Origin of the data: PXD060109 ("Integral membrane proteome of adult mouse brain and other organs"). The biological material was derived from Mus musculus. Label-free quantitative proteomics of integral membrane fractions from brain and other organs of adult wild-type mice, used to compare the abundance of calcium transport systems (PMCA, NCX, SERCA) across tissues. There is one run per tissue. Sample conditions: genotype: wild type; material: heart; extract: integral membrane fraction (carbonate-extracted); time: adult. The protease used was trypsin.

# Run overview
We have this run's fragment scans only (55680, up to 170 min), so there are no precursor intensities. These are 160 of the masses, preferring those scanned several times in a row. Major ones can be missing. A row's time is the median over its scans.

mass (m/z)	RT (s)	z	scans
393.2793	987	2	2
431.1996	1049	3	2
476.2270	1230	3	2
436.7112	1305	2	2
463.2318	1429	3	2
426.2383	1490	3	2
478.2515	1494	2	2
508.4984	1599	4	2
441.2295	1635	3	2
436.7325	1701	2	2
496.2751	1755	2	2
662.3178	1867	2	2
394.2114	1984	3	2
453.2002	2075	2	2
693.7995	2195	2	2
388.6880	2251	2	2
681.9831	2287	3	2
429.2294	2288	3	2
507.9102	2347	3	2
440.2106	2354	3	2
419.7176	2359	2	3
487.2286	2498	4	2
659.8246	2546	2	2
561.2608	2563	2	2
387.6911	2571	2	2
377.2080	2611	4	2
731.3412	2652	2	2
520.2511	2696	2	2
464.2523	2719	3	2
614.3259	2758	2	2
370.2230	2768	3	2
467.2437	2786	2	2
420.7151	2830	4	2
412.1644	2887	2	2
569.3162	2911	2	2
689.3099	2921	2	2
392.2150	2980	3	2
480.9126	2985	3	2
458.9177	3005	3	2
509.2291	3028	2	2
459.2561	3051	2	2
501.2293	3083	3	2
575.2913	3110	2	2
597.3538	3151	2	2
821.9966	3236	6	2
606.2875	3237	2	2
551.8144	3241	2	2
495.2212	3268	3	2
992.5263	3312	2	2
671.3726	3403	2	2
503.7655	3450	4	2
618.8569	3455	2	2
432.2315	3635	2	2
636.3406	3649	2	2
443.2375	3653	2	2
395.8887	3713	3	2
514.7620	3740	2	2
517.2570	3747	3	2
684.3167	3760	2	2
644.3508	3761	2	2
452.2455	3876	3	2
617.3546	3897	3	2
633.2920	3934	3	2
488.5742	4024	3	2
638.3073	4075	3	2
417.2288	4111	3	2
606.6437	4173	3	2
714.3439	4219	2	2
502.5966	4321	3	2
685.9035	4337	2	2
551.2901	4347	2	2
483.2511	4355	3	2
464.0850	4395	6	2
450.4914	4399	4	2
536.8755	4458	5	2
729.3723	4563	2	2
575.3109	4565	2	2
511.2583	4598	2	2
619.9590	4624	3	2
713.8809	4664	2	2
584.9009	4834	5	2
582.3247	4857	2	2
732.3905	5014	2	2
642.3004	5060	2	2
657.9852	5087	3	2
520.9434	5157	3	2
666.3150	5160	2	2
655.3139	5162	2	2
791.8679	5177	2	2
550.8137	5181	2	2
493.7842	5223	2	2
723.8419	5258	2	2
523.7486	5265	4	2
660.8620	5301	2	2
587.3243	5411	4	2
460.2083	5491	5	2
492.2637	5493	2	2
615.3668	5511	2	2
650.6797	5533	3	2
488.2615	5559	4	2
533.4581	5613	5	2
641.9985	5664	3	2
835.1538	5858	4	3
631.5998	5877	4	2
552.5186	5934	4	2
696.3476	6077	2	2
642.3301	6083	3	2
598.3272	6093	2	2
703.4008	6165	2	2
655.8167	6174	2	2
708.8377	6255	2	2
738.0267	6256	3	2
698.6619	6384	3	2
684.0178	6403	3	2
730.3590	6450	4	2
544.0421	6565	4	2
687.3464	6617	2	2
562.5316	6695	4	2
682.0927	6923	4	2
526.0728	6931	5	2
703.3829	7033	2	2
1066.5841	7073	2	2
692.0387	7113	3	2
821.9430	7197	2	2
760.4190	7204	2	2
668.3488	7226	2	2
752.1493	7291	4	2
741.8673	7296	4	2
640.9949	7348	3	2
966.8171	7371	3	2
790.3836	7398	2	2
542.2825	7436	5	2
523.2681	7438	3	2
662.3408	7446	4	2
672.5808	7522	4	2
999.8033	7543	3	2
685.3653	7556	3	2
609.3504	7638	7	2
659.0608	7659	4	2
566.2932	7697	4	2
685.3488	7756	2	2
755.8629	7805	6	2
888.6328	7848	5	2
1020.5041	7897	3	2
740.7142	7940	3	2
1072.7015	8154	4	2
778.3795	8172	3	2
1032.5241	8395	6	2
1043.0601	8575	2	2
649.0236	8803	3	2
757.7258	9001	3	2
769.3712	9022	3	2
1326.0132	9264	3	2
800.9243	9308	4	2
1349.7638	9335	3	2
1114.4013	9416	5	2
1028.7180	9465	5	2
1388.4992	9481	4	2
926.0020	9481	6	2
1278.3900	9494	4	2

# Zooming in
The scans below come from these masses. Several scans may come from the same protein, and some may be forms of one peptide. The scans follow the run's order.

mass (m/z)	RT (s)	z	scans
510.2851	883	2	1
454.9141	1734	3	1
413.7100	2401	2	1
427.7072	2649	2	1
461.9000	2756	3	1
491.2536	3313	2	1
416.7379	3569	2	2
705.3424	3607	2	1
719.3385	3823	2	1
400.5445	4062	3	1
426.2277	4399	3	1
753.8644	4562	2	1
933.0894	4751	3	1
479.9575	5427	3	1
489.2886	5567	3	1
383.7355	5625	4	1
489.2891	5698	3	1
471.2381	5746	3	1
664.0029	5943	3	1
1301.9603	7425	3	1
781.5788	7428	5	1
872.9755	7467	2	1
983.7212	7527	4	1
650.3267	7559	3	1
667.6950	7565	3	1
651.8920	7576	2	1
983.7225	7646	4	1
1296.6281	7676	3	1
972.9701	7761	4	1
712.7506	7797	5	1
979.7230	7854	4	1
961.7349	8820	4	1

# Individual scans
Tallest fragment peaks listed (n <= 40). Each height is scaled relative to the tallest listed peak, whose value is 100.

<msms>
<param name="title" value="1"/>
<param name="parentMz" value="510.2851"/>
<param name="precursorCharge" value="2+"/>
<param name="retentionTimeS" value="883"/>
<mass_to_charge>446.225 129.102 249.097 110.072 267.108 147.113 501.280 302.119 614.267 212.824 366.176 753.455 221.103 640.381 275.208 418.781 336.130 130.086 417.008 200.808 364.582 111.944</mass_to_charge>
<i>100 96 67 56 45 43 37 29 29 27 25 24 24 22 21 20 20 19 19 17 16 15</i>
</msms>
Peptide candidates:
  EHIDHIKK (85%)
From: Caveolae-associated protein 4 (Cavin4, A2AMM0)
Assignments:
129.10: y1-H2O
249.10: b2-H2O
110.07: H immonium
267.11: b2
147.11: y1
501.28: precursor-H2O++
614.27: b5-H2O
366.18: HID internal
753.46: y6
640.38: y5
275.21: y2
130.09: y1-NH3

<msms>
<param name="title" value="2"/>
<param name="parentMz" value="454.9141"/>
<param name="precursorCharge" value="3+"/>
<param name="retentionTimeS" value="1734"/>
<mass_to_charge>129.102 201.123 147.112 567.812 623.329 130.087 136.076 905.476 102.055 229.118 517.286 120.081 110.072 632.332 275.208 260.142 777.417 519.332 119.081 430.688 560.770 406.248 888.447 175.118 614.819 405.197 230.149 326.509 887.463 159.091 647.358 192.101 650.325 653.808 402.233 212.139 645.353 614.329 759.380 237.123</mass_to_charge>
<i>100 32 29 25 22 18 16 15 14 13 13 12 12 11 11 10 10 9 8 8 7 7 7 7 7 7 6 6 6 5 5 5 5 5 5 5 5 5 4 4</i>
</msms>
Peptide candidates:
  VETKQEEIMKK (99%)
From: Caveolae-associated protein 4 (Cavin4, A2AMM0)
Assignments:
129.10: y1-H2O
201.12: a2
147.11: y1
567.81: y9++
623.33: y10-H2O++
130.09: y1-NH3
905.48: y7
102.06: E immonium
229.12: b2
517.29: y8++
632.33: y10++
275.21: y2
260.14: MK internal
777.42: y6
519.33: y4
406.25: y3
888.45: y7-NH3
230.15: TK internal
887.46: y7-H2O
212.14: TK-H2O internal

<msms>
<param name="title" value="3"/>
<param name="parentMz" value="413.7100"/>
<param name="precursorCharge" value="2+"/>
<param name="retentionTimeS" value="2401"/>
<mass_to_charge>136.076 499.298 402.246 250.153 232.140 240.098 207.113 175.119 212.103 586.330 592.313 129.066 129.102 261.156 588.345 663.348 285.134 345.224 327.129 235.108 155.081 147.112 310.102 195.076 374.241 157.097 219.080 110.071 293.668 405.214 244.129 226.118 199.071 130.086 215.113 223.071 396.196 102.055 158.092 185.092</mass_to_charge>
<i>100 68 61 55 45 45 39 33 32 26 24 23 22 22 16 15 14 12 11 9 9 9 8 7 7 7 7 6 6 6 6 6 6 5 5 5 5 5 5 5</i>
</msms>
Peptide candidates:
  YASMINK (99%)
From: NADH dehydrogenase [ubiquinone] 1 alpha subcomplex subunit 3 (Ndufa3, Q9CQ91)
Assignments:
136.08: Y immonium
207.11: a2
592.31: y5
129.10: y1-H2O
261.16: y2
663.35: y6
235.11: b2
147.11: y1
374.24: y3
244.13: y2-NH3
130.09: y1-NH3

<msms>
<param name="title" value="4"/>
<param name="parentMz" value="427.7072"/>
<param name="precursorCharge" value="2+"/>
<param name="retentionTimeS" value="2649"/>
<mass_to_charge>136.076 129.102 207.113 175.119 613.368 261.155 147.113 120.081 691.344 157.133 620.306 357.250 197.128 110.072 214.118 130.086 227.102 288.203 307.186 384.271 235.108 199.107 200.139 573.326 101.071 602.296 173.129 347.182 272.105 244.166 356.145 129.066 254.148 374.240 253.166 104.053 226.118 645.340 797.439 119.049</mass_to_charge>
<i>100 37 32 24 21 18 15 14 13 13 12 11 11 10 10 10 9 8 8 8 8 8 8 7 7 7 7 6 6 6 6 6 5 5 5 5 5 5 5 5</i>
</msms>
Relative to scan 3, the neutral mass is about 27.99 Da heavier. Recurring here: scan 3's b2, y1, y2 and y3. Shifted by that mass: that scan's y5 to 620.31, y6 to 691.34.
Peptide candidates:
  YAS(fo)MINK (85%)
From: NADH dehydrogenase [ubiquinone] 1 alpha subcomplex subunit 3 (Ndufa3, Q9CQ91)
Assignments:
136.08: Y immonium
129.10: y1-H2O
207.11: a2
261.16: y2
147.11: y1
691.34: y6
620.31: y5
130.09: y1-NH3
235.11: b2
602.30: y5-H2O
374.24: y3
104.05: M immonium

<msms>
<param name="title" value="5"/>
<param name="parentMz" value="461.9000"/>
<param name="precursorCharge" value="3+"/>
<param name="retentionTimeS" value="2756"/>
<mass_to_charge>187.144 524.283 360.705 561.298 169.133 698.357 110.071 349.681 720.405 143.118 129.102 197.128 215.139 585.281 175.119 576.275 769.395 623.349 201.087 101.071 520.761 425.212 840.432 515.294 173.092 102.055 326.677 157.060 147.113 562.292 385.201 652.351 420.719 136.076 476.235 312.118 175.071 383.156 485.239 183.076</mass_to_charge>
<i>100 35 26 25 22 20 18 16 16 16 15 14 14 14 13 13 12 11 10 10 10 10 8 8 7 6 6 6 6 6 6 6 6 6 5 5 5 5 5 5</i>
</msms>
Peptide candidates:
  TIEAEAAHGT(fo)VTR (45%)
  TIEAEAAHGTVT(fo)R (45%)
From: Isocitrate dehydrogenase [NADP], mitochondrial (Idh2, P54071)
Assignments for the leading candidate:
187.14: a2
561.30: y5
698.36: y6
110.07: H immonium
349.68: y6++
197.13: b2-H2O
215.14: b2
585.28: y11++
175.12: y1
576.28: y11-H2O++
769.40: y7
201.09: EA internal
520.76: y10++
840.43: y8
173.09: EA-CO internal
102.06: E immonium
385.20: y7++
420.72: y8++
476.24: y9-H2O++
485.24: y9++
183.08: EA-H2O internal

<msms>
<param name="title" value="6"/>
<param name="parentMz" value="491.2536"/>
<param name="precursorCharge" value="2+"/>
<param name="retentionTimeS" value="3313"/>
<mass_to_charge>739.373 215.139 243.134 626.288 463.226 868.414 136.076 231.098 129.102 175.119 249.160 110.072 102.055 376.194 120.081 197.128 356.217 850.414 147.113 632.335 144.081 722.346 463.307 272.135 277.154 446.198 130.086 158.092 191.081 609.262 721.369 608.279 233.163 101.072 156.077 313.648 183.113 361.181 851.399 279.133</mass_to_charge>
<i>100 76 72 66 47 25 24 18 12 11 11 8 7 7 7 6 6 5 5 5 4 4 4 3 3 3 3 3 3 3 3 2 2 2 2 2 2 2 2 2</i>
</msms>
Peptide candidates:
  LELYSSNR (99%)
From: Transmembrane 9 superfamily member 4 (Tm9sf4, Q8BH24)
Assignments:
739.37: y6
215.14: a2
243.13: b2
626.29: y5
463.23: y4
868.41: y7
136.08: Y immonium
175.12: y1
249.16: LY-CO internal
102.06: E immonium
376.19: y3
356.22: b3
722.35: y6-NH3
272.14: y2-NH3
277.15: LY internal
446.20: y4-NH3
158.09: y1-NH3
609.26: y5-NH3
721.37: y6-H2O
608.28: y5-H2O
313.65: y5++
361.18: y6-H2O++

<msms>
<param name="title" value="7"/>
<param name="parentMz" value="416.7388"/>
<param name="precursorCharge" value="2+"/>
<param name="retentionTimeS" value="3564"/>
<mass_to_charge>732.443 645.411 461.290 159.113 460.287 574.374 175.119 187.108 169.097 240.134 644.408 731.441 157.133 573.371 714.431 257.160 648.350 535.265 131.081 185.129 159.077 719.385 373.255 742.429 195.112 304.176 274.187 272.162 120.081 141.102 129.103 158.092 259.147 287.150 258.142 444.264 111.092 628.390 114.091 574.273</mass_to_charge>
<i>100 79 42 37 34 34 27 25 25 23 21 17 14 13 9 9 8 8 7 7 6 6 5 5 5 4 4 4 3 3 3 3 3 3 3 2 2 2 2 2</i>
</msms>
Peptide candidates:
  LAITMQR (90%)
From: Immunity-related GTPase family M protein 3 (Igtp, Q9DCE9) (or a close relative)
Assignments:
175.12: y1
157.13: a2
648.35: y5
535.27: y4
185.13: b2
719.39: y6
158.09: y1-NH3
Looks chimeric with: VSALSVVR (2+), giving b2 187.11, y2 274.19, y3 373.26, y4 460.29, y5 573.37, y6 644.41, y7 731.44

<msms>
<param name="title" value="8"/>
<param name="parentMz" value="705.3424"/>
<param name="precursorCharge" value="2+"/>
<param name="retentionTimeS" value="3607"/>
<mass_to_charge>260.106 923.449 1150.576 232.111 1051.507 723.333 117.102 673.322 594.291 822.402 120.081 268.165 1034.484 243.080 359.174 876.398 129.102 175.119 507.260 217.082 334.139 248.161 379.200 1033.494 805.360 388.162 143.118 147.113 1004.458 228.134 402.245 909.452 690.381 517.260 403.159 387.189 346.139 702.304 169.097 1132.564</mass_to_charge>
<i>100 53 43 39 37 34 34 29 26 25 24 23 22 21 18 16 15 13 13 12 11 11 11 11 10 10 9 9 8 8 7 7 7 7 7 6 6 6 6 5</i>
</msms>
Peptide candidates:
  VC(cam)VQTVESGAMTK (99%)
From: Isocitrate dehydrogenase [NADP], mitochondrial (Idh2, P54071)
Assignments:
260.11: b2
923.45: y9
1150.58: y11
232.11: a2
1051.51: y10
723.33: y7
594.29: y6
822.40: y8
1034.48: y10-NH3
359.17: b3
129.10: y1-H2O
507.26: y5
217.08: ES internal
248.16: y2
379.20: y3
1033.49: y10-H2O
388.16: C(cam)VQ internal
147.11: y1
228.13: VQ internal
1132.56: y11-H2O

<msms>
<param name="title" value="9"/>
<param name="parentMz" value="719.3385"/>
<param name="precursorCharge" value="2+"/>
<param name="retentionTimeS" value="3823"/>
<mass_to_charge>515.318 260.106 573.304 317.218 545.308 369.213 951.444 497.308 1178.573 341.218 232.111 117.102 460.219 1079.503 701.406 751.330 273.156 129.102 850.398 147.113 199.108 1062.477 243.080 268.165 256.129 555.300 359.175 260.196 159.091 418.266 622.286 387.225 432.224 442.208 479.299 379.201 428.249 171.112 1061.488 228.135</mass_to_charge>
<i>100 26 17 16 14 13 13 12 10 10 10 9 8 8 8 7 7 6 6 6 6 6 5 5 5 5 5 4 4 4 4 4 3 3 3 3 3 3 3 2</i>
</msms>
Against scan 8, the neutral mass is about 27.99 Da heavier. Shared peaks include scan 8's b2, b3, y1 and y3. Moved by the same mass: scan 8's y6 to 622.29, y7 to 751.33, y8 to 850.40, y9 to 951.44, y10 to 1079.50.
Peptide candidates:
  VC(cam)VQTVES(fo)GAMTK (85%)
From: Isocitrate dehydrogenase [NADP], mitochondrial (Idh2, P54071)
Assignments:
260.11: b2
951.44: y9
1178.57: y11
232.11: a2
1079.50: y10
751.33: y7
129.10: y1-H2O
850.40: y8
147.11: y1
1062.48: y10-NH3
359.18: b3
622.29: y6
432.22: y4-H2O
379.20: y3
428.25: VQTV internal
1061.49: y10-H2O

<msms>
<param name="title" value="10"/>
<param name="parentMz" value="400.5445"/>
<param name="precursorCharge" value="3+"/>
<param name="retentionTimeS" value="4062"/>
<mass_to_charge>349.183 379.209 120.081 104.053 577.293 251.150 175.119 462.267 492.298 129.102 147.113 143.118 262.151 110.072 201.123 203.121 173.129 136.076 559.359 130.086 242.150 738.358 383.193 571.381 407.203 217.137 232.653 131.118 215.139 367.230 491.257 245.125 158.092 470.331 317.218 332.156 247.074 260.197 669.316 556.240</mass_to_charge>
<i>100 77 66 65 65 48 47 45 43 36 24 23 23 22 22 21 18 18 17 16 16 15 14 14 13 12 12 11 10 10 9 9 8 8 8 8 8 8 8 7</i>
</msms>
Peptide candidates:
  LHQLMDLSSR (99%)
From: Heat shock 70 kDa protein 12B (Hspa12b, Q9CZJ2)
Assignments:
349.18: y3
379.21: b3
104.05: M immonium
577.29: y5
251.15: b2
175.12: y1
462.27: y4
262.15: y2
110.07: H immonium
201.12: LS internal
173.13: LS-CO internal
242.15: QL internal
738.36: b6
245.13: y2-NH3
158.09: y1-NH3
332.16: y3-NH3
247.07: MD internal

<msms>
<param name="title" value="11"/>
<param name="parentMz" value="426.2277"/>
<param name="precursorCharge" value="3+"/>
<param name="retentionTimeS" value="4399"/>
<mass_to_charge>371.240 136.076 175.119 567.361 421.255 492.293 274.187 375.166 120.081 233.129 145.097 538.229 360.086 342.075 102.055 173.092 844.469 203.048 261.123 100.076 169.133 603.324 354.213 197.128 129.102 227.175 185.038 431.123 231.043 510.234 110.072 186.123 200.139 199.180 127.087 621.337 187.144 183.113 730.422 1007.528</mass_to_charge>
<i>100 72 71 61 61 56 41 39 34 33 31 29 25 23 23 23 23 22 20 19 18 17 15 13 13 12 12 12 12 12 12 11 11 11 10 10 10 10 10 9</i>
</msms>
Peptide candidates:
  ATPYNYPVPVR (99%)
From: NADH dehydrogenase [ubiquinone] 1 alpha subcomplex subunit 3 (Ndufa3, Q9CQ91)
Assignments:
371.24: y3
136.08: Y immonium
175.12: y1
567.36: y5
274.19: y2
375.17: PYN internal
233.13: PY-CO internal
145.10: a2
538.23: PYNY internal
173.09: b2
844.47: y7
261.12: PY internal
169.13: PV-CO internal
603.32: y10++
354.21: y3-NH3
197.13: PV internal
186.12: y3++
730.42: y6
1007.53: y8

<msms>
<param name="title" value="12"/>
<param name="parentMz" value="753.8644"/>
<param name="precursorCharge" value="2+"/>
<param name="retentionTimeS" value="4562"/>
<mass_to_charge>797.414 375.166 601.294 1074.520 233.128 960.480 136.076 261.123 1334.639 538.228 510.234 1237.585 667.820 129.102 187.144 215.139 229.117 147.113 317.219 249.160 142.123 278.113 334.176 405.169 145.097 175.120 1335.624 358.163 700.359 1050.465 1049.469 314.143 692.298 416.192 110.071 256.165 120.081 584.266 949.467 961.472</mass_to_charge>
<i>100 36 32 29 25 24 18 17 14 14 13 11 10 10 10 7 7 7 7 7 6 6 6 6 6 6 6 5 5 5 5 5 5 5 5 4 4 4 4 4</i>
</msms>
Compared with scan 11, this peptide measures about 230.05 Da heavier. Moved by the same mass: that scan's y1 to 405.17 (y3 here), y3 to 601.29 (y5 here), y5 to 797.41 (y7 here), y6 to 960.48 (y8 here), y7 to 1074.52 (y9 here).
Peptide candidates:
  ATPYNYPVPVRDD (99%)
From: NADH dehydrogenase [ubiquinone] 1 alpha subcomplex subunit 3 (Ndufa3, Q9CQ91)
Assignments:
797.41: y7
375.17: PYN internal
601.29: y5
1074.52: y9
233.13: PY-CO internal
960.48: y8
136.08: Y immonium
261.12: PY internal
1334.64: y11
538.23: PYNY internal
1237.59: y10
667.82: y11++
278.11: YN internal
405.17: y3
145.10: a2
700.36: y6
692.30: b6-H2O
584.27: y5-NH3

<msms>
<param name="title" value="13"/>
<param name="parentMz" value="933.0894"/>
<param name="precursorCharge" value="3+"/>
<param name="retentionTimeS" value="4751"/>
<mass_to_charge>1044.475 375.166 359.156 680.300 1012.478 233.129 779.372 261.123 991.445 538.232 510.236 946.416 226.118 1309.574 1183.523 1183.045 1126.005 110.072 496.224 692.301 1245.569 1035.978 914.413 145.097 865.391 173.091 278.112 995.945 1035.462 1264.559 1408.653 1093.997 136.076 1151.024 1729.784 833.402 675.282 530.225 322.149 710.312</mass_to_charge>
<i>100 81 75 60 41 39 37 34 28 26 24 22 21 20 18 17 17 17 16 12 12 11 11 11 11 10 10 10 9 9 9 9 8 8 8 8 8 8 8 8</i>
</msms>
Peptide candidates:
  ATPYNYPVPVRDDGNM(ox)PDVPSHPQD (90%)
  ATPYNYPVP(ox)VRDDGNMPDVPSHPQD (10%)
From: NADH dehydrogenase [ubiquinone] 1 alpha subcomplex subunit 3 (Ndufa3, Q9CQ91)
Assignments for the leading candidate:
1044.48: y19++
375.17: PYN internal
359.16: y3
680.30: y6
1012.48: y19-CH4SO++
233.13: PY-CO internal
779.37: y7
261.12: PY internal
991.45: y9
538.23: PYNY internal
946.42: y17++
226.12: PQ internal
1126.01: y20++
110.07: H immonium
692.30: b6-H2O
914.41: y17-CH4SO++
145.10: a2
173.09: b2
278.11: YN internal
995.95: y18++
1035.46: y19-H2O++
1264.56: y22++
136.08: Y immonium
530.23: b5-NH3
322.15: PSH internal
710.31: b6

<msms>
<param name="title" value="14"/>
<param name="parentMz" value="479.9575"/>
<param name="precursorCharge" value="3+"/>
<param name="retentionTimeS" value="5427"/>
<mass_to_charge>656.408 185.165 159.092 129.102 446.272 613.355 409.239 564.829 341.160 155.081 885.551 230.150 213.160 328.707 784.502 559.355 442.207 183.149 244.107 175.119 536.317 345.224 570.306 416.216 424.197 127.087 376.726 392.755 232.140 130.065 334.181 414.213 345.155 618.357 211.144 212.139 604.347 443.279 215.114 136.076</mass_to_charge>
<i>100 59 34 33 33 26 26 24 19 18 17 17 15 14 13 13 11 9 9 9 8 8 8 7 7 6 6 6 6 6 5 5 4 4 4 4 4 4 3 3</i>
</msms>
Peptide candidates:
  LVPGWTKPITIGR (99%)
From: Isocitrate dehydrogenase [NADP], mitochondrial (Idh2, P54071)
Assignments:
656.41: y6
185.17: a2
159.09: W immonium
446.27: y4
613.36: y11++
409.24: y11+++
564.83: y10++
341.16: PGW internal
155.08: PG internal
885.55: y8
230.15: TK internal
213.16: b2
328.71: y6++
784.50: y7
559.36: y5
442.21: PGWT internal
183.15: PI-CO internal
244.11: GW internal
175.12: y1
536.32: y9++
345.22: y3
570.31: PGWTK internal
127.09: PG-CO internal
392.76: y7++
232.14: y2
345.16: GWT internal
211.14: PI internal
212.14: TK-H2O internal
604.35: y11-H2O++
443.28: y8++
215.11: y2-NH3

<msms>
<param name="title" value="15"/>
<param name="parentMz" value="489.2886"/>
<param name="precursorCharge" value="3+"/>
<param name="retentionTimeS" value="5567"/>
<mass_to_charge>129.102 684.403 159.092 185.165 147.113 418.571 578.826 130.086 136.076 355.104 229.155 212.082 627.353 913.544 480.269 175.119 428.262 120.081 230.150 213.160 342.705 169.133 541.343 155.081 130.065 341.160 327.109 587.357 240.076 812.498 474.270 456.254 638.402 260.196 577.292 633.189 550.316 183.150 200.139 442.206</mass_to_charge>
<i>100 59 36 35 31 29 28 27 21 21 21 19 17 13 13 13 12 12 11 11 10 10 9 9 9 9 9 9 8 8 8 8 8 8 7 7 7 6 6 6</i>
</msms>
Relative to scan 14, the neutral mass is about 27.99 Da heavier. Recurring here: that scan's b2 and y1. Shifted by that mass, divided by the ion's charge: scan 14's y4 to 474.27, y5 to 587.36, y6 to 684.40, y6++ to 342.71, y7 to 812.50.
Peptide candidates:
  LVPGWTKPIT(fo)IGR (85%)
From: Isocitrate dehydrogenase [NADP], mitochondrial (Idh2, P54071)
Assignments:
684.40: y6
159.09: W immonium
185.17: a2
418.57: y11+++
578.83: y10++
627.35: y11++
913.54: y8
175.12: y1
213.16: b2
342.71: y6++
341.16: PGW internal
587.36: y5
812.50: y7
474.27: y4
456.25: y4-H2O
550.32: y9++
442.21: PGWT internal

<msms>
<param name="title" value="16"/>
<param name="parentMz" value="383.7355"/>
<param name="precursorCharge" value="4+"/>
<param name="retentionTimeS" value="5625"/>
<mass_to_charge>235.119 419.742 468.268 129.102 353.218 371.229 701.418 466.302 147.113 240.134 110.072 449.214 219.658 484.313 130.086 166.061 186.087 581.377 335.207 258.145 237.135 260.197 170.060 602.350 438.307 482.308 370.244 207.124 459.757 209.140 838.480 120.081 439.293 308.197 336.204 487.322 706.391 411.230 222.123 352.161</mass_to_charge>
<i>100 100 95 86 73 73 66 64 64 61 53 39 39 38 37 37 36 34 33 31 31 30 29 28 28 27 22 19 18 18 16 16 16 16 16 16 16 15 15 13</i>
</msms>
Peptide candidates:
  EKLILPHVDVQLK (99%)
From: Isocitrate dehydrogenase [NADP], mitochondrial (Idh2, P54071)
Assignments:
235.12: PH internal
419.74: y7++
468.27: y8++
129.10: y1-H2O
353.22: b3-H2O
371.23: b3
701.42: y6
466.30: b4-H2O
147.11: y1
240.13: b2-H2O
110.07: H immonium
449.21: PHVD internal
484.31: b4
130.09: y1-NH3
258.15: b2
237.14: HV internal
260.20: y2
602.35: y5
370.24: y3-H2O
207.12: PH-CO internal
459.76: y8-NH3++
209.14: HV-CO internal
838.48: y7
487.32: y4
411.23: y7-NH3++
352.16: HVD internal

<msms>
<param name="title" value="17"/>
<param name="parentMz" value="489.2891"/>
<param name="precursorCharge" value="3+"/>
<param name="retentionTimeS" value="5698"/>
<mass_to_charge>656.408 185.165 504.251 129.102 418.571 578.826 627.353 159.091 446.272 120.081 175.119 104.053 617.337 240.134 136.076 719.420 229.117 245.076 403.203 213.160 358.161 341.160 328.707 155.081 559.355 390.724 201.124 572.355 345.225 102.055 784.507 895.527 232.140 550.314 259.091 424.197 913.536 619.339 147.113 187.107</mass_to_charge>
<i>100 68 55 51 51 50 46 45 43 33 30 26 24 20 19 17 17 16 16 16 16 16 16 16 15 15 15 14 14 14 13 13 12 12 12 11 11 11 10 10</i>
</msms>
Same precursor as scan 15, but 2 min later. A modification may sit on another residue here, which would move the fragments between the two sites. Recurring here: scan 15's b2, y1, y9++, y10++, y11++ and y11+++.
Peptide candidates:
  LVPGWT(fo)KPITIGR (90%)
From: Isocitrate dehydrogenase [NADP], mitochondrial (Idh2, P54071)
Assignments:
656.41: y6
185.17: a2
418.57: y11+++
578.83: y10++
627.35: y11++
159.09: W immonium
446.27: y4
175.12: y1
213.16: b2
341.16: PGW internal
328.71: y6++
155.08: PG internal
559.36: y5
345.23: y3
784.51: y7
895.53: y8-H2O
232.14: y2
550.31: y9++

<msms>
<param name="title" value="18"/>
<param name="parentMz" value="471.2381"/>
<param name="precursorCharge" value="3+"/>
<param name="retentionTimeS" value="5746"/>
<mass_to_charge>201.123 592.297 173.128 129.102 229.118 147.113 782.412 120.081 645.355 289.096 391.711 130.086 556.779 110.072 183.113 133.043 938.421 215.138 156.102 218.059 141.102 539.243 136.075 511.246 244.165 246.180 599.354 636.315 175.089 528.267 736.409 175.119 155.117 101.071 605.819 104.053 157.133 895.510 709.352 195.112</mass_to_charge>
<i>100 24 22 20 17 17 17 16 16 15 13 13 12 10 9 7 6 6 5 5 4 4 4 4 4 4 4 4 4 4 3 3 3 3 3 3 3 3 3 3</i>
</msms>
Peptide candidates:
  DLAGC(cam)IHGLS(fo)NVK (85%)
From: Isocitrate dehydrogenase [NADP], mitochondrial (Idh2, P54071)
Assignments:
201.12: a2
592.30: y11++
129.10: y1-H2O
229.12: b2
147.11: y1
782.41: y7
645.36: y6
289.10: AGC(cam) internal
391.71: y7++
130.09: y1-NH3
556.78: y10++
110.07: H immonium
133.04: C(cam) immonium
218.06: GC(cam) internal
246.18: y2
528.27: y9++

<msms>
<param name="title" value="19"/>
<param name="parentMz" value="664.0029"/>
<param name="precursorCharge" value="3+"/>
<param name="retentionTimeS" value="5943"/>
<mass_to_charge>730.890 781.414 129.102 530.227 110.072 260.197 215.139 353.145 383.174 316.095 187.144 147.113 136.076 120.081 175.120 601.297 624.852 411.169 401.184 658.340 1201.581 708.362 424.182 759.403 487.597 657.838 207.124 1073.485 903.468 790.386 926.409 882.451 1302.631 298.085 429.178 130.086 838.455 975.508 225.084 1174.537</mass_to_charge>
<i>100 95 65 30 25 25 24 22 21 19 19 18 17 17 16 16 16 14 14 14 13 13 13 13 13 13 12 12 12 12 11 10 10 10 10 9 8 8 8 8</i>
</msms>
Peptide candidates:
  C(pyrocam)ATITPDEARVEEFKLK (40%)
From: Isocitrate dehydrogenase [NADP], mitochondrial (Idh2, P54071), if the peptide is right
Assignments:
730.89: y12++
781.41: y13++
129.10: y1-H2O
530.23: b5
260.20: y2
215.14: TI internal
316.10: b3
187.14: TI-CO internal
147.11: y1
120.08: F immonium
624.85: y10++
411.17: b4-H2O
401.18: a4
298.09: b3-H2O
429.18: b4
130.09: y1-NH3

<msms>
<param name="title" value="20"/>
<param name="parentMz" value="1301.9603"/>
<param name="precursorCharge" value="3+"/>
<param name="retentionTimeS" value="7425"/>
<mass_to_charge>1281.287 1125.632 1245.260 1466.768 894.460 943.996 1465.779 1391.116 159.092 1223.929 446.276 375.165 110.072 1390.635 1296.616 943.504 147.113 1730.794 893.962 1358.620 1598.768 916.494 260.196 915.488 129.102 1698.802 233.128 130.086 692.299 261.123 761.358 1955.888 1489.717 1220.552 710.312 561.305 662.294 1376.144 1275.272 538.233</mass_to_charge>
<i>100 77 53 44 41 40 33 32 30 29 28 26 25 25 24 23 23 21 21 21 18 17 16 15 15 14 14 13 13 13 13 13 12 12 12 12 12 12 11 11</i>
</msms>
Peptide candidates:
  ATPYNYPVPVRDDGNM(ox)PDVPSHPQDPLGPSLDWLK (90%)
From: NADH dehydrogenase [ubiquinone] 1 alpha subcomplex subunit 3 (Ndufa3, Q9CQ91)
Assignments:
1125.63: y10
894.46: y16++ 13C
1465.78: y13
159.09: W immonium
446.28: y3
375.17: PYN internal
110.07: H immonium
943.50: y17++
147.11: y1
893.96: y16++
916.49: y8 13C
260.20: y2
915.49: y8
129.10: y1-H2O
130.09: y1-NH3
692.30: b6-H2O
710.31: b6
561.31: y4
662.29: PSHPQD internal
538.23: PYNY internal

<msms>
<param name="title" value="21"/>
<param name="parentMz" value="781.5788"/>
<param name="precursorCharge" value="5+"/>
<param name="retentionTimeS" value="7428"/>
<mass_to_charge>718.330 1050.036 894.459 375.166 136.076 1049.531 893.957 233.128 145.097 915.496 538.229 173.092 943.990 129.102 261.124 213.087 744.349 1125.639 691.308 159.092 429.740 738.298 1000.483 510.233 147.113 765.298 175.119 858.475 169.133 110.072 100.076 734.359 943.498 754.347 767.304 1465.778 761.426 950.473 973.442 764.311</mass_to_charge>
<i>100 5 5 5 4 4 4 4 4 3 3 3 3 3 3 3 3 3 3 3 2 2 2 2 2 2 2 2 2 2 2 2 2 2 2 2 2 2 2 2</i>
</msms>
Same neutral mass as scan 20, in a different charge state and at about the same time. The peaks in common include that scan's y1, y8, y10, y13, y16++ and y17++.
Peptide candidates:
  ATPYNYPVPVRDDGNM(ox)PDVPSHPQDPLGPSLDWLK (90%)
From: NADH dehydrogenase [ubiquinone] 1 alpha subcomplex subunit 3 (Ndufa3, Q9CQ91)
Assignments:
1050.04: y19++ 13C
894.46: y16++ 13C
136.08: Y immonium
1049.53: y19++
893.96: y16++
145.10: a2
915.50: y8
173.09: b2
129.10: y1-H2O
1125.64: y10
159.09: W immonium
429.74: y7++
147.11: y1
858.48: y7
110.07: H immonium
943.50: y17++
1465.78: y13
761.43: y6

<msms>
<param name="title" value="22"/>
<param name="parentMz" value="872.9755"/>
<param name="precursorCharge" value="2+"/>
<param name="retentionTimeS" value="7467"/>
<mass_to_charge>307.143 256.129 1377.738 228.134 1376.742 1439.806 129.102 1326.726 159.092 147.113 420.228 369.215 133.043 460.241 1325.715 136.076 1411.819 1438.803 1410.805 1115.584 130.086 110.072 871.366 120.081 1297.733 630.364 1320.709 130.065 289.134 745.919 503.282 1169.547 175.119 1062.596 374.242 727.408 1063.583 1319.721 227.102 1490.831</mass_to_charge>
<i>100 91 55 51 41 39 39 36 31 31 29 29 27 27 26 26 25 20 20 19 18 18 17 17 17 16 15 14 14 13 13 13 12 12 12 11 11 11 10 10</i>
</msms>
Peptide candidates:
  (fo)-NILGGTVFREPIIC(cam)K (85%)
From: Isocitrate dehydrogenase [NADP], mitochondrial (Idh2, P54071)
Assignments:
307.14: y2
256.13: b2
1377.74: y12 13C
228.13: a2
1376.74: y12
129.10: y1-H2O
1326.73: b12 13C
147.11: y1
420.23: y3
369.22: b3
133.04: C(cam) immonium
1325.72: b12
1411.82: a13 13C
1438.80: b13
1410.81: a13
1115.58: b10
130.09: y1-NH3
120.08: F immonium
1297.73: a12
630.36: y5
289.13: y2-H2O
1319.72: y11
227.10: EP internal

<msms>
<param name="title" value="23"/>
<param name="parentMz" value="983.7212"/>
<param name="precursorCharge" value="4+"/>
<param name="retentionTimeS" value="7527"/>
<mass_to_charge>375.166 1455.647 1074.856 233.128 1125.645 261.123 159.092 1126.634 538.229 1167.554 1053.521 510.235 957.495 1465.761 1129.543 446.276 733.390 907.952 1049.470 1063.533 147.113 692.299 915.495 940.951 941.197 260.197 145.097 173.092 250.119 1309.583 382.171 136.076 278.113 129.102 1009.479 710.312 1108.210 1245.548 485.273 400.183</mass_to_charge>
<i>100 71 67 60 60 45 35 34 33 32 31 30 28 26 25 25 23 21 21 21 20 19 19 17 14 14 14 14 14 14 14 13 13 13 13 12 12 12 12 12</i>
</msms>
Peptide candidates:
  ATPYNYPVPVRDDGNM(ox)PDVPS(fo)HPQDPLGPSLDWLK (30%)
From: NADH dehydrogenase [ubiquinone] 1 alpha subcomplex subunit 3 (Ndufa3, Q9CQ91), if the peptide is right
Assignments:
375.17: PYN internal
1074.86: y29+++
233.13: PY-CO internal
1125.65: y10
261.12: PY internal
159.09: W immonium
538.23: PYNY internal
957.50: y17++
1465.76: y13
446.28: y3
733.39: y13++
907.95: y16++
1063.53: y19++
147.11: y1
692.30: b6-H2O
915.50: y8
260.20: y2
145.10: a2
173.09: b2
250.12: YN-CO internal
136.08: Y immonium
278.11: YN internal
129.10: y1-H2O
1009.48: y27+++
710.31: b6

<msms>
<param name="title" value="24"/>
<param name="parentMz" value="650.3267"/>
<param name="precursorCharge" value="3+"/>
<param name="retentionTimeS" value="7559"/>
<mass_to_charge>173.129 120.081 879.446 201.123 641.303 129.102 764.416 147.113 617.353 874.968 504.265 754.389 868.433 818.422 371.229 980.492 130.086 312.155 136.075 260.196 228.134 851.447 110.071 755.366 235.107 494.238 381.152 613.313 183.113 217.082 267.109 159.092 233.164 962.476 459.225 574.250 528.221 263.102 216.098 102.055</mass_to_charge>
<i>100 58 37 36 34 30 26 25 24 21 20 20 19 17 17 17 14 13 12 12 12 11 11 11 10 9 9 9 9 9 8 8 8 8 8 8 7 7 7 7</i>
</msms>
Peptide candidates:
  LNEHFLNTTDFLDT(fo)IK (90%)
From: Isocitrate dehydrogenase [NADP], mitochondrial (Idh2, P54071)
Assignments:
120.08: F immonium
879.45: y7
641.30: b5
129.10: y1-H2O
764.42: y6
147.11: y1
617.35: y5
504.27: y4
754.39: b6
868.43: b7
371.23: y3-H2O
980.49: y8
130.09: y1-NH3
312.16: b5-H2O++
260.20: y2
228.13: b2
110.07: H immonium
235.11: DF-CO internal
494.24: b4
381.15: NEH internal
613.31: a5
217.08: TD internal
267.11: EH internal
962.48: y8-H2O
528.22: NEHF internal
263.10: DF internal
216.10: NT internal
102.06: E immonium

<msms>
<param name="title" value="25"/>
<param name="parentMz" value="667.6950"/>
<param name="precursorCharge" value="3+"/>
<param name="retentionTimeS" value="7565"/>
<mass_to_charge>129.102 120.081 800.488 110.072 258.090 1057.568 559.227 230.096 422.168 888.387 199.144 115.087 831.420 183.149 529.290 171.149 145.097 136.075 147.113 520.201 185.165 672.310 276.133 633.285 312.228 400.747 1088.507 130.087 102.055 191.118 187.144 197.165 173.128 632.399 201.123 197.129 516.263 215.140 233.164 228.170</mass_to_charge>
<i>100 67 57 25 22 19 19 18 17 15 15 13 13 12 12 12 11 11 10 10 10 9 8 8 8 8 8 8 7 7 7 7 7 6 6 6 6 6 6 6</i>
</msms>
Peptide candidates:
  VVIFQEDIPC(cam)PASLSVVK (90%)
From: Caveolae-associated protein 4 (Cavin4, A2AMM0)
Assignments:
129.10: y1-H2O
120.08: F immonium
800.49: y8
1057.57: y10
199.14: b2
831.42: b7
529.29: y10++
171.15: a2
147.11: y1
520.20: FQED internal
312.23: b3
400.75: y8++
130.09: y1-NH3
102.06: E immonium
173.13: y3++
632.40: y6
228.17: y2-H2O

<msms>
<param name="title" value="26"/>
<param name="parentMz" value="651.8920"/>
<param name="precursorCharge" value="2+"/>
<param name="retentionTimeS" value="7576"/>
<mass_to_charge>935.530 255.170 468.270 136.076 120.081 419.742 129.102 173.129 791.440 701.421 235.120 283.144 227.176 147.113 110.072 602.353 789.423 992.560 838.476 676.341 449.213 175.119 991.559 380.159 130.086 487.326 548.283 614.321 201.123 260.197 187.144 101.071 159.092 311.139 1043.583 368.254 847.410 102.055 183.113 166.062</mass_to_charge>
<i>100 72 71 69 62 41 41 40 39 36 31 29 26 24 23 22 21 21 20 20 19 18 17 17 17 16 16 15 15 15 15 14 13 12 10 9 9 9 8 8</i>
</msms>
Compared with scan 16, this peptide measures about 229.14 Da lighter. Shared peaks include scan 16's y1, y2, y4, y5, y7, y7++ and y8++. Shifted by that mass: that scan's b4 to 255.17 (b2 here).
Peptide candidates:
  (fo)-LILPHVDVQLK (90%)
From: Isocitrate dehydrogenase [NADP], mitochondrial (Idh2, P54071)
Assignments:
935.53: y8
255.17: b2
468.27: y8++
419.74: y7++
129.10: y1-H2O
235.12: PH internal
227.18: a2
147.11: y1
110.07: H immonium
602.35: y5
838.48: y7
676.34: PHVDVQ internal
449.21: PHVD internal
130.09: y1-NH3
487.33: y4
548.28: PHVDV internal
260.20: y2
101.07: Q immonium
1043.58: b9
368.25: b3

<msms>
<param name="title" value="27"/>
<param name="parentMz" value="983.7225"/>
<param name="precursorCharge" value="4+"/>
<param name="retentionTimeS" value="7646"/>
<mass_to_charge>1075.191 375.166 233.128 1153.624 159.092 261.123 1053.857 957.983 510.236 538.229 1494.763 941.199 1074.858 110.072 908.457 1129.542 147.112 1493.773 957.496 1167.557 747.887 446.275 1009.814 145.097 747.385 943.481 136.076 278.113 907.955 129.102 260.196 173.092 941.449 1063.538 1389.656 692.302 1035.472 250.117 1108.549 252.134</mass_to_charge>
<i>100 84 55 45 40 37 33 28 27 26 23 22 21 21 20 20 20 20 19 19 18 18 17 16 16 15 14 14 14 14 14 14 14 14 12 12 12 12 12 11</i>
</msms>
Peptide candidates:
  ATPYNYPVPVRDDGNM(ox)PDVPSHPQDPLGPS(fo)LDWLK (30%)
From: NADH dehydrogenase [ubiquinone] 1 alpha subcomplex subunit 3 (Ndufa3, Q9CQ91), if the peptide is right
Assignments:
375.17: PYN internal
1153.62: y10
159.09: W immonium
538.23: PYNY internal
1074.86: y29+++
110.07: H immonium
908.46: y16++ 13C
147.11: y1
1493.77: y13
957.50: y17++
747.89: y13++ 13C
446.28: y3
145.10: a2
747.39: y13++
943.48: y8
136.08: Y immonium
907.96: y16++
129.10: y1-H2O
260.20: y2
173.09: b2
1063.54: y19++
692.30: b6-H2O
252.13: b3-H2O

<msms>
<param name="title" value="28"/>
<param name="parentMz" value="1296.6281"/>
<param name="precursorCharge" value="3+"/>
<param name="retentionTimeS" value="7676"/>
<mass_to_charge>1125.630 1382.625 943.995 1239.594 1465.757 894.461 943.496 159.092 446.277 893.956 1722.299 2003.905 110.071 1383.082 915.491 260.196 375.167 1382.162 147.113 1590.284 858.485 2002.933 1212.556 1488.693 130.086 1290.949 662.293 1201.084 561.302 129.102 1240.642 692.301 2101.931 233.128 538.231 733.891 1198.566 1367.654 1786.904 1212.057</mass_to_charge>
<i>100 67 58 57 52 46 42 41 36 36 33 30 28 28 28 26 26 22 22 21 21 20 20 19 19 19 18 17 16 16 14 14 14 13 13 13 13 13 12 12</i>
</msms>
Against scan 21, the neutral mass is about 16.00 Da lighter. Shared peaks include scan 21's y1, y7, y8, y10, y13, y16++ and y17++.
Peptide candidates:
  ATPYNYPVPVRDDGNMPDVPSHPQDPLGPSLDWLK (90%)
From: NADH dehydrogenase [ubiquinone] 1 alpha subcomplex subunit 3 (Ndufa3, Q9CQ91)
Assignments:
1125.63: y10
944.00: y17++ 13C
1465.76: y13
894.46: y16++ 13C
943.50: y17++
159.09: W immonium
446.28: y3
893.96: y16++
110.07: H immonium
915.49: y8
260.20: y2
375.17: PYN internal
147.11: y1
858.49: y7
2002.93: b18
1212.56: b22++ 13C
1488.69: b13
130.09: y1-NH3
1290.95: precursor-NH3+++
561.30: y4
129.10: y1-H2O
1240.64: y11
692.30: b6-H2O
2101.93: b19
538.23: PYNY internal
1786.90: y16
1212.06: b22++

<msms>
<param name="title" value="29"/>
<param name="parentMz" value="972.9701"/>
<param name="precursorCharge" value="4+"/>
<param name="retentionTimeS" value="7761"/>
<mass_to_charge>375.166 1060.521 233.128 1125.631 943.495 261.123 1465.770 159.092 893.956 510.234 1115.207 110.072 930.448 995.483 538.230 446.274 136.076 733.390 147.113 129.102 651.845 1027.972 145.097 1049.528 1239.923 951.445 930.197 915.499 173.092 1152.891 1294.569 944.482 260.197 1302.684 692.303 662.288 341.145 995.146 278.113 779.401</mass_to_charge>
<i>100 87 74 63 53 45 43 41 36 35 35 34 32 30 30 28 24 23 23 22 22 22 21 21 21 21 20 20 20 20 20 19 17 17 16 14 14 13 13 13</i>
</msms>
Compared with scan 28, the neutral mass is about 0.99 Da heavier. Recurring here: that scan's y1, y2, y3, y8, y10, y13, y16++ and y17++.
Peptide candidates:
  ATPYNYPVPVRDDGN(deam)MPDVPSHPQDPLGPSLDWLK (55%)
  ATPYNYPVPVRDDGNMPDVPSHPQDPLGPSLDWLK at M+1 (10%)
  ATPYN(deam)YPVPVRDDGNMPDVPSHPQDPLGPSLDWLK (10%)
From: NADH dehydrogenase [ubiquinone] 1 alpha subcomplex subunit 3 (Ndufa3, Q9CQ91), if the peptide is right
Assignments for the leading candidate:
375.17: PYN internal
1060.52: y29+++
233.13: PY-CO internal
1125.63: y10
943.50: y17++
261.12: PY internal
1465.77: y13
159.09: W immonium
893.96: y16++
110.07: H immonium
995.48: y27+++ 13C
538.23: PYNY internal
446.27: y3
136.08: Y immonium
733.39: y13++
147.11: y1
129.10: y1-H2O
145.10: a2
1049.53: y19++
915.50: y8
173.09: b2
1152.89: y31+++
260.20: y2
692.30: b6-H2O
662.29: PSHPQD internal
341.15: PQD internal
995.15: y27+++
278.11: YN internal

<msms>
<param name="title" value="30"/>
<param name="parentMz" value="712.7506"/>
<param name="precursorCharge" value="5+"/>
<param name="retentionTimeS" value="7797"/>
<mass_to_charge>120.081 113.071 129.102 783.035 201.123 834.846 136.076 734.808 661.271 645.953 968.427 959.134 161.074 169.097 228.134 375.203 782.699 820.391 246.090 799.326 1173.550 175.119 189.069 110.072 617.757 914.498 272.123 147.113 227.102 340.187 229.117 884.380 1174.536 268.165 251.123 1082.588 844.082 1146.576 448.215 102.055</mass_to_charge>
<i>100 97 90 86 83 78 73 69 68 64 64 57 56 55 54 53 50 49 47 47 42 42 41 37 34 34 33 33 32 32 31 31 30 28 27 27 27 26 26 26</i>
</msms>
Peptide candidates:
  GMGVDIISGSLALGPIHEFHSDEFSETEKEVTK (60%)
From: Caveolae-associated protein 4 (Cavin4, A2AMM0), if the peptide is right
Assignments:
120.08: F immonium
129.10: y1-H2O
783.04: y20+++ 13C
161.07: a2
782.70: y20+++
820.39: y21+++
246.09: b3
1173.55: y20++
189.07: b2
110.07: H immonium
272.12: GVD internal
147.11: y1
268.17: LGP internal
844.08: y22+++
102.06: E immonium
Looks chimeric with: LNFLSPELPAVAEFSTNETM(ox)GHSADR (4+), giving y1 175.12, b2 228.13, b3 375.20, y4 448.22, b8 914.50, b10 1082.59

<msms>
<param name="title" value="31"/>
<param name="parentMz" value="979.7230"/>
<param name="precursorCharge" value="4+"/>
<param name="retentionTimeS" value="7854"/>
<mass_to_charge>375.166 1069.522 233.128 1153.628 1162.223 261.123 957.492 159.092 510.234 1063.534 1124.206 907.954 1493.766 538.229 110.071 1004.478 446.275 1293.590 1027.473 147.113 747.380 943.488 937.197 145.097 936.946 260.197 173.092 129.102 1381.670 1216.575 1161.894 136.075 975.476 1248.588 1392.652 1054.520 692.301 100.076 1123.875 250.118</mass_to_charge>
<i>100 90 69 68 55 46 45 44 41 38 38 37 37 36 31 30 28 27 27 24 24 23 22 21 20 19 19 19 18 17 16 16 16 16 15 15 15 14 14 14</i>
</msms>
Peptide candidates:
  ATPYNYPVPVRDDGNMPDVPSHPQDPLGPS(fo)LDWLK (35%)
From: NADH dehydrogenase [ubiquinone] 1 alpha subcomplex subunit 3 (Ndufa3, Q9CQ91), if the peptide is right
Assignments:
375.17: PYN internal
1069.52: y29+++
233.13: PY-CO internal
1153.63: y10
1162.22: y31+++ 13C
261.12: PY internal
957.49: y17++
159.09: W immonium
1063.53: y19++
1124.21: y30+++ 13C
907.95: y16++
1493.77: y13
538.23: PYNY internal
110.07: H immonium
446.28: y3
147.11: y1
747.38: y13++
943.49: y8
145.10: a2
260.20: y2
173.09: b2
129.10: y1-H2O
1161.89: y31+++
136.08: Y immonium
1248.59: y33+++
1054.52: y19-H2O++
692.30: b6-H2O
1123.88: y30+++

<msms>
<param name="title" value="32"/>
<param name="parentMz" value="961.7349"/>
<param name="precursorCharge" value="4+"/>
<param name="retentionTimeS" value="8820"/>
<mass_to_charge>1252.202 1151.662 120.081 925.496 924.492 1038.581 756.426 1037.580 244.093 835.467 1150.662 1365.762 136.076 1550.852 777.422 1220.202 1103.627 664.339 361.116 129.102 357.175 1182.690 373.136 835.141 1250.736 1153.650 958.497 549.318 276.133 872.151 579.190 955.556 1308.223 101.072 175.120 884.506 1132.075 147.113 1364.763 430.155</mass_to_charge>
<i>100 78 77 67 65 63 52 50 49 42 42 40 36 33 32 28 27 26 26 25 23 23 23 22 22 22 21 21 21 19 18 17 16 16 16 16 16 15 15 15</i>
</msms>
Peptide candidates:
  MSC(cam)EAMNELFQPTVSGIIQHIEM(ox)LLAKPEVQGVK (60%)
From: Heat shock 70 kDa protein 12B (Hspa12b, Q9CZJ2), if the peptide is right
Assignments:
1252.20: y23++
120.08: F immonium
756.43: y7
1220.20: y23-CH4SO++
1103.63: y20++
361.12: C(cam)EA internal
129.10: y1-H2O
357.18: NEL internal
835.14: y23+++
579.19: b5
955.56: y9
101.07: Q immonium
147.11: y1
Looks chimeric with: DQEGQDVLLFIDNIFR (2+), giving y1 175.12, b2 244.09, b3 373.14, b4 430.16, y4 549.32, y5 664.34, y6 777.42, y7 924.49, y8 1037.58, y9 1150.66, y11 1364.76

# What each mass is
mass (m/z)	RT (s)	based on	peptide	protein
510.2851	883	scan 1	EHIDHIKK	Cavin4
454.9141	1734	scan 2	VETKQEEIMKK	Cavin4
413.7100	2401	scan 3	YASMINK	Ndufa3
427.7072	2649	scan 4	YAS(fo)MINK	Ndufa3
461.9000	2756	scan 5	TIEAEAAHGT(fo)VTR (site uncertain)	Idh2
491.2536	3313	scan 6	LELYSSNR	Tm9sf4
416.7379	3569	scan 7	LAITMQR	Igtp (or a close relative)
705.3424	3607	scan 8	VC(cam)VQTVESGAMTK	Idh2
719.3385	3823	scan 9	VC(cam)VQTVES(fo)GAMTK	Idh2
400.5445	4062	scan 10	LHQLMDLSSR	Hspa12b
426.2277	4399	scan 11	ATPYNYPVPVR	Ndufa3
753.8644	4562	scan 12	ATPYNYPVPVRDD	Ndufa3
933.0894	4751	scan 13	ATPYNYPVPVRDDGNM(ox)PDVPSHPQD (site uncertain)	Ndufa3
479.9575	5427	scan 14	LVPGWTKPITIGR	Idh2
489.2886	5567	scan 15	LVPGWTKPIT(fo)IGR	Idh2
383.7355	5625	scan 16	EKLILPHVDVQLK	Idh2
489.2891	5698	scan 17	LVPGWT(fo)KPITIGR	Idh2
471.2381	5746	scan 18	DLAGC(cam)IHGLS(fo)NVK	Idh2
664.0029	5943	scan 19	C(pyrocam)ATITPDEARVEEFKLK (only a guess)	Idh2, if the peptide is right
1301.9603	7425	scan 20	ATPYNYPVPVRDDGNM(ox)PDVPSHPQDPLGPSLDWLK	Ndufa3
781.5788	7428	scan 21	ATPYNYPVPVRDDGNM(ox)PDVPSHPQDPLGPSLDWLK	Ndufa3
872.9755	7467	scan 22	(fo)-NILGGTVFREPIIC(cam)K	Idh2
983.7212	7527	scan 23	ATPYNYPVPVRDDGNM(ox)PDVPS(fo)HPQDPLGPSLDWLK (only a guess)	Ndufa3, if the peptide is right
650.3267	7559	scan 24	LNEHFLNTTDFLDT(fo)IK	Idh2
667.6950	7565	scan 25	VVIFQEDIPC(cam)PASLSVVK	Cavin4
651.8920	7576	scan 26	(fo)-LILPHVDVQLK	Idh2
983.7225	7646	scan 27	ATPYNYPVPVRDDGNM(ox)PDVPSHPQDPLGPS(fo)LDWLK (only a guess)	Ndufa3, if the peptide is right
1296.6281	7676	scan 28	ATPYNYPVPVRDDGNMPDVPSHPQDPLGPSLDWLK	Ndufa3
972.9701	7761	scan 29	ATPYNYPVPVRDDGN(deam)MPDVPSHPQDPLGPSLDWLK (uncertain)	Ndufa3, if the peptide is right
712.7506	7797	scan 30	GMGVDIISGSLALGPIHEFHSDEFSETEKEVTK (uncertain)	Cavin4, if the peptide is right
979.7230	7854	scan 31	ATPYNYPVPVRDDGNMPDVPSHPQDPLGPS(fo)LDWLK (only a guess)	Ndufa3, if the peptide is right
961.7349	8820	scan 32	MSC(cam)EAMNELFQPTVSGIIQHIEM(ox)LLAKPEVQGVK (uncertain)	Hspa12b, if the peptide is right

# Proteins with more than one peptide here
- Scans 1, 2 and 25: 3 peptides of Caveolae-associated protein 4 (Cavin4, A2AMM0). These scans cover residues 117-127, 132-149 and 192-199 of its 362 residues. Scan 30 may belong here too.
- Scans 3, 4, 11, 12, 13, 20, 21 and 28: 5 peptides of NADH dehydrogenase [ubiquinone] 1 alpha subcomplex subunit 3 (Ndufa3, Q9CQ91). These scans cover residues 41-82 of its 84 residues. Scans 23, 27, 29 and 31 may belong here too.
- Scans 5, 8, 9, 14, 15, 16, 17, 18, 22, 24 and 26: 8 peptides of Isocitrate dehydrogenase [NADP], mitochondrial (Idh2, P54071). These scans cover residues 68-80, 141-155, 160-172, 341-353 and 401-442 of its 452 residues. Scan 19 may belong here too.